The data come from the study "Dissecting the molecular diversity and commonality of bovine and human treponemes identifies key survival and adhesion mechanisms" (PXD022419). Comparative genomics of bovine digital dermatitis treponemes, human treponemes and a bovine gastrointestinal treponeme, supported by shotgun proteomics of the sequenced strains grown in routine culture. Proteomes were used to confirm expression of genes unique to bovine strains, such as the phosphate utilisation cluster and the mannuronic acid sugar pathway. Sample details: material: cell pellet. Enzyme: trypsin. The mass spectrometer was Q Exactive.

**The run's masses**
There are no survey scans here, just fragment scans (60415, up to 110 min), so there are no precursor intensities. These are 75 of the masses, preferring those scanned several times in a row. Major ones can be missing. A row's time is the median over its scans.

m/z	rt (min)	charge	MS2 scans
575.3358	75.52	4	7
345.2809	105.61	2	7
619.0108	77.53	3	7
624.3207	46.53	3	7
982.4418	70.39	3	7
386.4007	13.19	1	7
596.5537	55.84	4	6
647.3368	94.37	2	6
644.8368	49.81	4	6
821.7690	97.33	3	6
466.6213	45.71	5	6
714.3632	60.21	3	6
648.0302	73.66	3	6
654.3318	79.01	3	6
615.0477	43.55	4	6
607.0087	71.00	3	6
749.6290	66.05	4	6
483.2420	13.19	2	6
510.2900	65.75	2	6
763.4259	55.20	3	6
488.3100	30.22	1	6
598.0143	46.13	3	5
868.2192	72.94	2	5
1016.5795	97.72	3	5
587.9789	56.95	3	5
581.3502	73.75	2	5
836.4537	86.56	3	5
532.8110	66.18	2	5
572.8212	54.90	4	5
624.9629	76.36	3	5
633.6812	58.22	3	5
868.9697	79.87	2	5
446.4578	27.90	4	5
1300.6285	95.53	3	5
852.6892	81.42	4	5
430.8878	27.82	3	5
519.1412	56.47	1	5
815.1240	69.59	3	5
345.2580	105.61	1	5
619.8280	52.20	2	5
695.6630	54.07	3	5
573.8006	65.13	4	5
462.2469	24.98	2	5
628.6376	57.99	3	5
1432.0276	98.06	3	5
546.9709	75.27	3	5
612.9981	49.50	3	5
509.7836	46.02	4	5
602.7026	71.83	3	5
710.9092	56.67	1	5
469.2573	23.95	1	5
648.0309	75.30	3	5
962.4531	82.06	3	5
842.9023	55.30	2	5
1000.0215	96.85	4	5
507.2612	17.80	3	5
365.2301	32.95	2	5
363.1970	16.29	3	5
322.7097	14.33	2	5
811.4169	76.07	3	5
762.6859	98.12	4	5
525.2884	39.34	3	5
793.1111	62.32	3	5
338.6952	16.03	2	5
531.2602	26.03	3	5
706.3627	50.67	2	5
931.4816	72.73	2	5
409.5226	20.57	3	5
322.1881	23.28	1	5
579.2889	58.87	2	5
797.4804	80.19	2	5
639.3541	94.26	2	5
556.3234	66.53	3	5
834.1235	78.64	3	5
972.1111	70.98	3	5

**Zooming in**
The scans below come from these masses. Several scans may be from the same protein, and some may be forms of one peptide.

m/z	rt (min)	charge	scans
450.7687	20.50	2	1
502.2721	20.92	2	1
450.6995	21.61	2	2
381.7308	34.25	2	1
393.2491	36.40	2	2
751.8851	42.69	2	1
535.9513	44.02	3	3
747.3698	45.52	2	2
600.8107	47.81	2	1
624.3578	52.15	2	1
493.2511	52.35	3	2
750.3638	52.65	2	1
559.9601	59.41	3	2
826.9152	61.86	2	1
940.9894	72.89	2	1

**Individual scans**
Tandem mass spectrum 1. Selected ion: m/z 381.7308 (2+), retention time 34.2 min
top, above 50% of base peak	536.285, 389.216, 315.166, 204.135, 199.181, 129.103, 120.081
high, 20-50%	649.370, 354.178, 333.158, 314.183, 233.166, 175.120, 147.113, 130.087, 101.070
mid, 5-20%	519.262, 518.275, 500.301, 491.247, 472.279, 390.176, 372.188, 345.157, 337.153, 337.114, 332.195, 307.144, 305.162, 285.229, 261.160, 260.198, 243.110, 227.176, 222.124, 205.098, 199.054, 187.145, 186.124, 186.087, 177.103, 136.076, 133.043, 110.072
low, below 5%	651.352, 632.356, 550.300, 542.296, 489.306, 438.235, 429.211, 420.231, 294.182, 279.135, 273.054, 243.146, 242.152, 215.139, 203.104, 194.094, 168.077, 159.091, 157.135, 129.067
Annotated peaks: 147.113 is y1+ | 204.135 is y2+ | 332.195 is y3+ | 389.216 is y4+ | 536.285 is y5+ | 649.370 is y6+ | 227.176 is b2+ | 129.103 is y1-H2O+ | 130.087 is y1-NH3+ | 186.124 is y2-H2O+ | 314.183 is y3-H2O+ | 315.166 is y3-NH3+ | 372.188 is y4-NH3+ | 519.262 is y5-NH3+ | 542.296 is b5-NH3+ | 199.181 is a2+ | 177.103 is int. FG-CO | 186.087 is int. GQ | 205.098 is int. FG | 233.166 is int. LF-CO | 243.110 is int. GQG | 261.160 is int. LF | 333.158 is int. FGQ | 390.176 is int. FGQG | 101.070 is imm. Q | 120.081 is imm. F
Proposed peptide: ILFGQGK
Conf.: near certain, 99%
Could also be: none
Source protein: Iron-containing alcohol dehydrogenase (bdhA, A0A0B7GZQ6, Treponema phagedenis)

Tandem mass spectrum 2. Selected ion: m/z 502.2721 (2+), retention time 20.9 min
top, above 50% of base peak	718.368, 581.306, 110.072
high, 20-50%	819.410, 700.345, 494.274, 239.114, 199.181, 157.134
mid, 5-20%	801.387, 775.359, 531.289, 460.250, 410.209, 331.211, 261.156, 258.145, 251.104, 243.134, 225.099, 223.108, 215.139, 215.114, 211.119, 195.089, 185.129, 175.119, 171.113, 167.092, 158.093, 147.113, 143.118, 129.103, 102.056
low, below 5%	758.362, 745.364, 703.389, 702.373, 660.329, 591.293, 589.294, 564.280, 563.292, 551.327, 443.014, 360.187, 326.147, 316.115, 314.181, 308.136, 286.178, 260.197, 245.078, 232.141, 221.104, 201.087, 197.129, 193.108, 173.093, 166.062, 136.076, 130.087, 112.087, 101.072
Annotated peaks: 175.119 is y1+ | 232.141 is y2+ | 331.211 is y3+ | 494.274 is y4+ | 581.306 is y5+ | 718.368 is y6+ | 819.410 is y7+ | 410.209 is y7++ | 185.129 is b2+ | 286.178 is b3+ | 158.093 is y1-NH3+ | 215.114 is y2-NH3+ | 314.181 is y3-NH3+ | 563.292 is y5-H2O+ | 564.280 is y5-NH3+ | 700.345 is y6-H2O+ | 157.134 is a2+ | 197.129 is int. LT-H2O | 211.119 is int. TH-CO | 215.139 is int. LT | 221.104 is int. TH-H2O | 223.108 is int. SY-CO | 225.099 is int. HS | 239.114 is int. TH | 251.104 is int. SY | 308.136 is int. THS-H2O | 326.147 is int. THS | 110.072 is imm. H | 112.087 is imm. R-NH3 | 136.076 is imm. Y
Proposed peptide: ALTHSYVGR
Conf.: near certain, 99%
Could also be: none
Source protein: Large ribosomal subunit protein bL20 (rplT, A0A0B7H092, Treponema phagedenis)
Probable second peptide in the scan: LIDEAGQQK [z=2] - 147.113 is y1+ | 460.250 is y4+ | 531.289 is y5+ | 660.329 is y6+ | 775.359 is y7+

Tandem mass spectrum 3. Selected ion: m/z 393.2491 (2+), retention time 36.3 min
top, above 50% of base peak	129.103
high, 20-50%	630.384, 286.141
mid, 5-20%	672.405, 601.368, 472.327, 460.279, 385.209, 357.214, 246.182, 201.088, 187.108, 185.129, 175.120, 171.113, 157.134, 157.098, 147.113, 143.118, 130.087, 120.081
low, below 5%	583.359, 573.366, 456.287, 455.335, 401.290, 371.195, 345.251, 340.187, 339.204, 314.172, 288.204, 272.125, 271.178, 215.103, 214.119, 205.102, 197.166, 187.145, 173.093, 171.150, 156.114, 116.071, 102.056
Annotated peaks: 175.120 is y1+ | 288.204 is y2+ | 401.290 is y3+ | 472.327 is y4+ | 601.368 is y5+ | 672.405 is y6+ | 185.129 is b2+ | 314.172 is b3+ | 385.209 is b4+ | 271.178 is y2-NH3+ | 583.359 is y5-H2O+ | 157.134 is a2+ | 357.214 is a4+ | 272.125 is int. AEA | 102.056 is imm. E
Proposed peptide: LAEAILR
Conf.: near certain, 99%
Could also be: none
Source protein: Iron-containing alcohol dehydrogenase (bdhA, A0A0B7GZQ6, Treponema phagedenis)
Probable second peptide in the scan: GVGLDVVK [z=2] - 147.113 is y1+ | 157.098 is b2+ | 214.119 is b3+ | 246.182 is y2+ | 345.251 is y3+ | 460.279 is y4+ | 573.366 is y5+ | 630.384 is y6+

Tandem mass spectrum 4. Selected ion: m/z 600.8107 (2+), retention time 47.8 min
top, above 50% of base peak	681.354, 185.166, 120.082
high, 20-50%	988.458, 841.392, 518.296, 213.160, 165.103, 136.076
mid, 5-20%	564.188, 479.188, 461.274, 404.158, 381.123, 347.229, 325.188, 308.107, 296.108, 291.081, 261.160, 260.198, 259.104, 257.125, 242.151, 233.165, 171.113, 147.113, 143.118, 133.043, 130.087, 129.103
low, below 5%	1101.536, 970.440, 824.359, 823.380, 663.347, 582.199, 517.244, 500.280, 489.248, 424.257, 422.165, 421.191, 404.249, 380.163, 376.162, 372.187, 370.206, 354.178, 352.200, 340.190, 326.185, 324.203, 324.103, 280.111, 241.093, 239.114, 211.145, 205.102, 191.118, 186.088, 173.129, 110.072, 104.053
Annotated peaks: 147.113 is y1+ | 260.198 is y2+ | 347.229 is y3+ | 404.249 is y4+ | 461.274 is y5+ | 518.296 is y6+ | 681.354 is y7+ | 841.392 is y8+ | 421.191 is y8++ | 988.458 is y9+ | 1101.536 is y10+ | 213.160 is b2+ | 129.103 is y1-H2O+ | 130.087 is y1-NH3+ | 500.280 is y6-H2O+ | 663.347 is y7-H2O+ | 823.380 is y8-H2O+ | 824.359 is y8-NH3+ | 970.440 is y9-H2O+ | 185.166 is a2+ | 233.165 is int. LF-CO | 259.104 is int. GGGS | 261.160 is int. LF | 280.111 is int. FC[Carbamidomethyl]-CO | 296.108 is int. C[Carbamidomethyl]Y-CO | 308.107 is int. FC[Carbamidomethyl] | 324.103 is int. C[Carbamidomethyl]Y | 381.123 is int. C[Carbamidomethyl]YG | 120.082 is imm. F | 133.043 is imm. C(cam) | 136.076 is imm. Y
Proposed peptide: VLFC[Carbamidomethyl]YGGGSIK
Conf.: near certain, 99%
Could also be: none
Source protein: Iron-containing alcohol dehydrogenase (bdhA, A0A0B7GZQ6, Treponema phagedenis)

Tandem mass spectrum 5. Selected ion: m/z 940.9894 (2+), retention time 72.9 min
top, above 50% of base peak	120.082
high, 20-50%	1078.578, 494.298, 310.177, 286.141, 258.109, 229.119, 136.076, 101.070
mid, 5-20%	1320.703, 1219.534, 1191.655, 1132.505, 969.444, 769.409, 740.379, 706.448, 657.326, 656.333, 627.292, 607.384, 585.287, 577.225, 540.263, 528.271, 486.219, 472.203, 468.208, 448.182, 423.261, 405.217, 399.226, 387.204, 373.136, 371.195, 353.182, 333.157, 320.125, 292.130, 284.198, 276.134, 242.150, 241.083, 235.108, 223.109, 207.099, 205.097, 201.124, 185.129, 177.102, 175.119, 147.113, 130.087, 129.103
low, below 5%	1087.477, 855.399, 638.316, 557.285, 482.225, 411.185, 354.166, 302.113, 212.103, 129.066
Annotated peaks: 147.113 is y1+ | 310.177 is y2+ | 423.261 is y3+ | 494.298 is y4+ | 607.384 is y5+ | 706.448 is y6+ | 1078.578 is y10+ | 1191.655 is y11+ | 1320.703 is y12+ | 229.119 is b2+ | 286.141 is b3+ | 129.103 is y1-H2O+ | 130.087 is y1-NH3+ | 201.124 is a2+ | 129.066 is int. GA | 177.102 is int. GF-CO | 185.129 is int. LA | 205.097 is int. GF | 242.150 is int. LGA | 258.109 is int. QE | 276.134 is int. FQ | 284.198 is int. VLA | 320.125 is int. DGF | 333.157 is int. GFQ | 353.182 is int. QEL-H2O | 371.195 is int. QEL | 373.136 is int. GAED | 399.226 is int. DVLA | 448.182 is int. DGFQ | 101.070 is imm. Q | 120.082 is imm. F | 136.076 is imm. Y
Proposed peptide: IDGFQELGAEDVLAIYK
Conf.: near certain, 99%
Could also be: none
Source protein: Iron-containing alcohol dehydrogenase (bdhA, A0A0B7GZQ6, Treponema phagedenis)

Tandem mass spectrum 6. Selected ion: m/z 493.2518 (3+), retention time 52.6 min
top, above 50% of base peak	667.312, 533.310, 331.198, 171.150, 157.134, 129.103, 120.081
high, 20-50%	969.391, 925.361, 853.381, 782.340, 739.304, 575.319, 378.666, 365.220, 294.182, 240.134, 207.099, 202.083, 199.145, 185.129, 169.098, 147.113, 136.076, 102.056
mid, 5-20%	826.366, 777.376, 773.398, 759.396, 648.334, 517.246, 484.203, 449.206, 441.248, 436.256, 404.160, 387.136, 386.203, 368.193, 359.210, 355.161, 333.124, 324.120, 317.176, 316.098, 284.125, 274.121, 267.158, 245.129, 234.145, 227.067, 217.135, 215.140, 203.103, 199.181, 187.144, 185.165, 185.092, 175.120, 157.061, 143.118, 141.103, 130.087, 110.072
Annotated peaks: 147.113 is y1+ | 294.182 is y2+ | 365.220 is y3+ | 436.256 is y4+ | 533.310 is y5+ | 267.158 is y5++ | 648.334 is y6+ | 777.376 is y7+ | 185.129 is b2+ | 386.203 is b4+ | 517.246 is b5+ | 129.103 is y1-H2O+ | 130.087 is y1-NH3+ | 368.193 is b4-H2O+ | 157.134 is a2+ | 240.134 is int. PAA | 284.125 is int. DPA | 333.124 is int. SNM | 355.161 is int. DPAA | 404.160 is int. SNMA | 102.056 is imm. E | 120.081 is imm. F
Proposed peptide: ALSNMAIEDPAAFK
Conf.: near certain, 99%
Could also be: none
Source protein: Large ribosomal subunit protein bL20 (rplT, A0A0B7H092, Treponema phagedenis)

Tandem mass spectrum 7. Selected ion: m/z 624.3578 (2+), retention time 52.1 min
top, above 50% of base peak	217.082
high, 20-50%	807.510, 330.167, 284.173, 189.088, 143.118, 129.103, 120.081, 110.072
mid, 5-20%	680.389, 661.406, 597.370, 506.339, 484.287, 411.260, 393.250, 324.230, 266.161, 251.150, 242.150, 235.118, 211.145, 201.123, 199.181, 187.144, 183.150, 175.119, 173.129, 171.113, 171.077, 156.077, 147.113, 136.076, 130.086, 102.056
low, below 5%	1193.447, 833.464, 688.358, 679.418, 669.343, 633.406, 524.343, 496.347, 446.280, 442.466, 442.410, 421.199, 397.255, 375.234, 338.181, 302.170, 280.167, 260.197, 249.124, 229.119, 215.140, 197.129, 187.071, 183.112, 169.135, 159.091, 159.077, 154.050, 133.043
Annotated peaks: no assignments
Proposed peptide: no peptide assigned

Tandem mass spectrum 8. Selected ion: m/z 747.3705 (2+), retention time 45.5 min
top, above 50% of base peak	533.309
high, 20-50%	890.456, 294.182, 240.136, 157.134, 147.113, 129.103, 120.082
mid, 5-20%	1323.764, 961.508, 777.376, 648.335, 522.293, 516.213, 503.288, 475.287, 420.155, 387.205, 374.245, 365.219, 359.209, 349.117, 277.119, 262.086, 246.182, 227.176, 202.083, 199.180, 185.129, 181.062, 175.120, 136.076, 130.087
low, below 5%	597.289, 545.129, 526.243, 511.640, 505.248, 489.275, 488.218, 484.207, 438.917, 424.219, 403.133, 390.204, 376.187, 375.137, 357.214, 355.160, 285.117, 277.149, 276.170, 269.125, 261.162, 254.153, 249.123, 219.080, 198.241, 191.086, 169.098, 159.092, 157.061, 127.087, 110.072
Compared with scan 6, this peptide measures about 15.99 Da heavier. Shared peaks include scan 6's b2+, y1+, y2+, y3+, y5+, y6+ and y7+.
Annotated peaks: 147.113 is y1+ | 294.182 is y2+ | 365.219 is y3+ | 533.309 is y5+ | 648.335 is y6+ | 777.376 is y7+ | 890.456 is y8+ | 961.508 is y9+ | 185.129 is b2+ | 129.103 is y1-H2O+ | 130.087 is y1-NH3+ | 276.170 is y2-H2O+ | 254.153 is b3-H2O+ | 516.213 is b5-NH3+ | 157.134 is a2+ | 169.098 is int. PA | 191.086 is int. M[Oxidation]A-CO | 202.083 is int. SN | 219.080 is int. M[Oxidation]A | 240.136 is int. PAA | 262.086 is int. NM[Oxidation] | 349.117 is int. SNM[Oxidation] | 355.160 is int. DPAA | 387.205 is int. PAAF | 420.155 is int. SNM[Oxidation]A | 120.082 is imm. F
Proposed peptide: ALSNM[Oxidation]AIEDPAAFK
Conf.: near certain, 99%
Could also be: none
Source protein: Large ribosomal subunit protein bL20 (rplT, A0A0B7H092, Treponema phagedenis)

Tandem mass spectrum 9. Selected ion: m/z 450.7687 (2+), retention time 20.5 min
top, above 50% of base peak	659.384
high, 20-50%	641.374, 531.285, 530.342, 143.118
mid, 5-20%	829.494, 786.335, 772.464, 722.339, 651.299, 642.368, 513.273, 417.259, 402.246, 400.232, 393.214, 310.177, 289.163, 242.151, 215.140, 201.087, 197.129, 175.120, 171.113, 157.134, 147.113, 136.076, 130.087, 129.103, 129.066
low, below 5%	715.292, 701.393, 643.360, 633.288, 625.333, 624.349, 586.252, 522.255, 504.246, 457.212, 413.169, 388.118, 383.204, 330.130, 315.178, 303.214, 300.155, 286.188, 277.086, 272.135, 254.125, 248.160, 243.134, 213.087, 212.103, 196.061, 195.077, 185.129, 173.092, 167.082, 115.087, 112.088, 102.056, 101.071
Annotated peaks: 147.113 is y1+ | 303.214 is y2+ | 417.259 is y3+ | 530.342 is y4+ | 659.384 is y5+ | 772.464 is y6+ | 829.494 is y7+ | 129.066 is b2+ | 242.151 is b3+ | 129.103 is y1-H2O+ | 130.087 is y1-NH3+ | 286.188 is y2-NH3+ | 400.232 is y3-NH3+ | 641.374 is y5-H2O+ | 101.071 is a2+ | 143.118 is int. GI-CO | 171.113 is int. GI | 215.140 is int. IE-CO | 243.134 is int. IE | 300.155 is int. GIE | 102.056 is imm. E | 112.088 is imm. R-NH3
Proposed peptide: AGIELNRK
Conf.: near certain, 99%
Could also be: none
Source protein: Large ribosomal subunit protein bL20 (rplT, A0A0B7H092, Treponema phagedenis)

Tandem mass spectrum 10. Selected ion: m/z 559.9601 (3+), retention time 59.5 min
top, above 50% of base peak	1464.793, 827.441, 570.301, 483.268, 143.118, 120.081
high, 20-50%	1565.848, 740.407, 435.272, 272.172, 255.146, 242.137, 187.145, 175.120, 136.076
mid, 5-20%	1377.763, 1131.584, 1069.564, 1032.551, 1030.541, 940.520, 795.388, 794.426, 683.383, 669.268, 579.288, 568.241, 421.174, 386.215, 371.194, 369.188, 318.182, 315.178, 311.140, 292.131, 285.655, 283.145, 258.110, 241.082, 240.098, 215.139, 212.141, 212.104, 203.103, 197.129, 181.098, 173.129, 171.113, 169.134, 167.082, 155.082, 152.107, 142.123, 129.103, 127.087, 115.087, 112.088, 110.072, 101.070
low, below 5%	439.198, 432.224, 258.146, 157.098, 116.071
Annotated peaks: 175.120 is y1+ | 272.172 is y2+ | 386.215 is y3+ | 483.268 is y4+ | 242.137 is y4++ | 570.301 is y5+ | 285.655 is y5++ | 683.383 is y6+ | 740.407 is y7+ | 827.441 is y8+ | 940.520 is y9+ | 1069.564 is y10+ | 171.113 is b2+ | 318.182 is b3+ | 255.146 is y2-NH3+ | 369.188 is y3-NH3+ | 143.118 is a2+ | 212.104 is int. PN | 240.098 is int. QE-H2O | 258.110 is int. QE | 258.146 is int. LSG | 283.145 is int. FY-CO | 292.131 is int. YQ | 311.140 is int. FY | 371.194 is int. QEL | 421.174 is int. YQE | 439.198 is int. FYQ | 568.241 is int. FYQE | 101.070 is imm. Q | 112.088 is imm. R-NH3 | 120.081 is imm. F | 136.076 is imm. Y
Proposed peptide: GIFYQELSGISPNPR
Conf.: near certain, 99%
Could also be: none
Source protein: Iron-containing alcohol dehydrogenase (bdhA, A0A0B7GZQ6, Treponema phagedenis)
Probable second peptide in the scan: LTSSLQVRPFDFIR [z=3] - 215.139 is b2+ | 435.272 is y3+ | 794.426 is y6+ | 1377.763 is y11+ | 1464.793 is y12+ | 1565.848 is y13+

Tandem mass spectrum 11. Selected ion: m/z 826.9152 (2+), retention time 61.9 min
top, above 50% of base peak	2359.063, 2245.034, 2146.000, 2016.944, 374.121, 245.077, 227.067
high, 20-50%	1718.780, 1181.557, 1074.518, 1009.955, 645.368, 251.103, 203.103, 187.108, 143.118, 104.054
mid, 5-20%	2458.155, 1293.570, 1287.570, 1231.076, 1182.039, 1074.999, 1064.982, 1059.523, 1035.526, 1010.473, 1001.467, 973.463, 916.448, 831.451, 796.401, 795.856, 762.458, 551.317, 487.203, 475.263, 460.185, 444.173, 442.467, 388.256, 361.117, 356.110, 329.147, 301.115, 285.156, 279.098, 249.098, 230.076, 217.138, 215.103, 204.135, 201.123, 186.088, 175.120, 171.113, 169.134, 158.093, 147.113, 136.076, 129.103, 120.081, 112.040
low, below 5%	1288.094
Annotated peaks: 147.113 is y1+ | 204.135 is y2+ | 388.256 is y4+ | 551.317 is y5+ | 1035.526 is y9+ | 171.113 is b2+ | 285.156 is b3+ | 129.103 is y1-H2O+ | 187.108 is y2-NH3+ | 143.118 is a2+ | 120.081 is imm. F | 136.076 is imm. Y
Proposed peptide: AVNADFC[Carbamidomethyl]NPLYALGK
Conf.: very likely, 85%
Could also be: something unlisted, long shot, 15%
Source protein: Uncharacterized protein (FUT82_11245, A0A0B7GUJ4, Treponema phagedenis)

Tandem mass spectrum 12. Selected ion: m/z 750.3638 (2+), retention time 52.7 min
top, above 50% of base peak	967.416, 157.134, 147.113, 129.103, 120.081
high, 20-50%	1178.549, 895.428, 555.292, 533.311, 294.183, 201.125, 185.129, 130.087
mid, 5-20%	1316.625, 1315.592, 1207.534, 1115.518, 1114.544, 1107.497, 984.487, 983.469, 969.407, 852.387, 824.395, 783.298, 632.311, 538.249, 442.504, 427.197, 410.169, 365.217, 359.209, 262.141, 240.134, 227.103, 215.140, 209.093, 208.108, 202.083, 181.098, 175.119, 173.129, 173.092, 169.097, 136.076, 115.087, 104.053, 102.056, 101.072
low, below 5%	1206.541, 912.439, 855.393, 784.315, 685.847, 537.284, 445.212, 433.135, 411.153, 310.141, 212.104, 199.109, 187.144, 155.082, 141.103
Compared with scan 6, the neutral mass is about 21.98 Da heavier. Shared peaks include scan 6's b2+, y1+, y2+, y3+ and y5+.
Annotated peaks: 147.113 is y1+ | 294.183 is y2+ | 365.217 is y3+ | 533.311 is y5+ | 912.439 is y8+ | 983.469 is y9+ | 1315.592 is y12+ | 185.129 is b2+ | 852.387 is b8+ | 967.416 is b9+ | 1206.541 is b12+ | 129.103 is y1-H2O+ | 130.087 is y1-NH3+ | 895.428 is y8-NH3+ | 157.134 is a2+ | 824.395 is a8+ | 1178.549 is a12+ | 141.103 is int. PA-CO | 169.097 is int. PA | 173.129 is int. LS-CO | 201.125 is int. LS | 202.083 is int. SN | 240.134 is int. PAA | 104.053 is imm. M | 120.081 is imm. F
Proposed peptide: ALSNMAIEDPAAFK, carrying a sodium ion in place of a proton (+21.982 Da) at an undetermined site
Conf.: very likely, 90%
Could also be: none
Source protein: Large ribosomal subunit protein bL20 (rplT, A0A0B7H092, Treponema phagedenis)

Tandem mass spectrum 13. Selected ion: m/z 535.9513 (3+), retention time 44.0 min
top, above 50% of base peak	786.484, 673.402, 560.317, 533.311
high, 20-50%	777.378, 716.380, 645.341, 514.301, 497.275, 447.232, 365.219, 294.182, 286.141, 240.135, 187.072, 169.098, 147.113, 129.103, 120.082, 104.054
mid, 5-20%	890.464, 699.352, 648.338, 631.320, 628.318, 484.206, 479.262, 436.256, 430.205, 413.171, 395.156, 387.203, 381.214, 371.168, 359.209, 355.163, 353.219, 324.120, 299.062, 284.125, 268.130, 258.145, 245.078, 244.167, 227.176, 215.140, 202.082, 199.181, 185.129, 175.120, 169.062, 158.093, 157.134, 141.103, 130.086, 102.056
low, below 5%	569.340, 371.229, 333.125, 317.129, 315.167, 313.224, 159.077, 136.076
Compared with scan 6, the neutral mass is about 128.10 Da heavier. Shared peaks include scan 6's y1+, y2+, y3+, y4+, y5+, y6+ and y7+. Shifted by that mass: that scan's b2+ to 313.224 (b3+ here), b4+ to 514.301 (b5+ here), b5+ to 645.341 (b6+ here).
Annotated peaks: 147.113 is y1+ | 294.182 is y2+ | 365.219 is y3+ | 436.256 is y4+ | 533.311 is y5+ | 648.338 is y6+ | 777.378 is y7+ | 890.464 is y8+ | 313.224 is b3+ | 514.301 is b5+ | 645.341 is b6+ | 716.380 is b7+ | 129.103 is y1-H2O+ | 130.086 is y1-NH3+ | 497.275 is b5-NH3+ | 628.318 is b6-NH3+ | 699.352 is b7-NH3+ | 240.135 is int. PAA | 284.125 is int. DPA | 315.167 is int. LSN | 317.129 is int. NMA | 333.125 is int. SNM | 355.163 is int. DPAA | 387.203 is int. PAAF | 413.171 is int. EDPA | 102.056 is imm. E | 104.054 is imm. M | 120.082 is imm. F
Proposed peptide: KALSNMAIEDPAAFK
Conf.: near certain, 99%
Could also be: none
Source protein: Large ribosomal subunit protein bL20 (rplT, A0A0B7H092, Treponema phagedenis)
Probable second peptide in the scan: EGVILINTGR [z=2] - 175.120 is y1+ | 187.072 is b2+ | 286.141 is b3+ | 447.232 is y4+ | 560.317 is y5+ | 673.402 is y6+ | 786.484 is y7+

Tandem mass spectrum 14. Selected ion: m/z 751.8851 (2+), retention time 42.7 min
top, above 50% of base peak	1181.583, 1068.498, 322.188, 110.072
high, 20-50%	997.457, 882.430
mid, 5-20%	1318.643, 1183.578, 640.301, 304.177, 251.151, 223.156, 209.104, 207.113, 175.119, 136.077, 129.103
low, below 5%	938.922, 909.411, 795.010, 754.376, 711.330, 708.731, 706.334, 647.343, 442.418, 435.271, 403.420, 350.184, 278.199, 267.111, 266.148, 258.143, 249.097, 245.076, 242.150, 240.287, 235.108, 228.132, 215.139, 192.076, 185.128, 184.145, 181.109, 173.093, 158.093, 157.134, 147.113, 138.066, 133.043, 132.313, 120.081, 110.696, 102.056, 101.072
Annotated peaks: 175.119 is y1+ | 640.301 is y6+ | 882.430 is y8+ | 997.457 is y9+ | 1068.498 is y10+ | 1181.583 is y11+ | 1318.643 is y12+ | 185.128 is b2+ | 322.188 is b3+ | 435.271 is b4+ | 158.093 is y1-NH3+ | 304.177 is b3-H2O+ | 157.134 is a2+ | 181.109 is int. AH-CO | 207.113 is int. AY-CO | 209.104 is int. AH | 223.156 is int. HL-CO | 235.108 is int. AY | 245.076 is int. DE | 251.151 is int. HL | 102.056 is imm. E | 110.072 is imm. H | 136.077 is imm. Y
Proposed peptide: IAHLADEISAYGSR
Conf.: near certain, 99%
Could also be: none
Source protein: Iron-containing alcohol dehydrogenase (bdhA, A0A0B7GZQ6, Treponema phagedenis)

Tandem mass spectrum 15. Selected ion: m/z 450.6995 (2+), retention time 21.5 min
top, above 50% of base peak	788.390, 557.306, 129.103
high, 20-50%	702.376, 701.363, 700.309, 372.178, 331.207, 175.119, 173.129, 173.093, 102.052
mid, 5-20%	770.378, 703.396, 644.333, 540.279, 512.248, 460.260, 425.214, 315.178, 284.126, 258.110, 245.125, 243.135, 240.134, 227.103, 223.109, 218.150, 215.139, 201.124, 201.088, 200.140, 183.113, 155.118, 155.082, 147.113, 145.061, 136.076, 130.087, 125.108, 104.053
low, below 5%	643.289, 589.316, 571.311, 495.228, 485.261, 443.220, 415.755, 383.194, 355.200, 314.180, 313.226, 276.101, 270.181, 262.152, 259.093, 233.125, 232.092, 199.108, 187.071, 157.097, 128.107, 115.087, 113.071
Annotated peaks: 175.119 is y1+ | 262.152 is y2+ | 425.214 is y3+ | 512.248 is y4+ | 643.289 is y5+ | 700.309 is y6+ | 201.088 is b2+ | 258.110 is b3+ | 245.125 is y2-NH3+ | 173.093 is a2+ | 104.053 is imm. M | 136.076 is imm. Y
Proposed peptide: AEGMSYSR
Conf.: near certain, 99%
Could also be: none
Source protein: Large ribosomal subunit protein bL20 (rplT, A0A0B7H092, Treponema phagedenis)

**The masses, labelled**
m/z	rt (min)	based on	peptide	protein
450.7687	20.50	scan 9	AGIELNRK	rplT
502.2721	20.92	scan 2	ALTHSYVGR	rplT
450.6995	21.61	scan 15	AEGMSYSR	rplT
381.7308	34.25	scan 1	ILFGQGK	bdhA
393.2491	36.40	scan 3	LAEAILR	bdhA
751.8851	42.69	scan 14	IAHLADEISAYGSR	bdhA
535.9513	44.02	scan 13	KALSNMAIEDPAAFK	rplT
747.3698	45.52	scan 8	ALSNM[Oxidation]AIEDPAAFK	rplT
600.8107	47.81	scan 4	VLFC[Carbamidomethyl]YGGGSIK	bdhA
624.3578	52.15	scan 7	unknown	-
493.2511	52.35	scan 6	ALSNMAIEDPAAFK	rplT
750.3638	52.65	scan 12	ALSNMAIEDPAAFK + a sodium ion in place of a proton (+21.982 Da) (site open)	rplT
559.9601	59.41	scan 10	GIFYQELSGISPNPR	bdhA
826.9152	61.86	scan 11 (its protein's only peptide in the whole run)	AVNADFC[Carbamidomethyl]NPLYALGK	Uncharacterized protein (A0A0B7GUJ4) (rests on one peptide)
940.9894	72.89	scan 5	IDGFQELGAEDVLAIYK	bdhA

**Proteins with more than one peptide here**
- Scans 1, 3, 4, 5, 10 and 14: 6 peptides of Iron-containing alcohol dehydrogenase (bdhA, A0A0B7GZQ6, Treponema phagedenis). These scans cover residues 12-43, 59-73, 216-222 and 369-385 of its 388 residues.
- Scans 2, 6, 8, 9, 12, 13 and 15: 5 peptides of Large ribosomal subunit protein bL20 (rplT, A0A0B7H092, Treponema phagedenis). These scans cover residues 42-50, 71-78 and 86-107 of its 119 residues.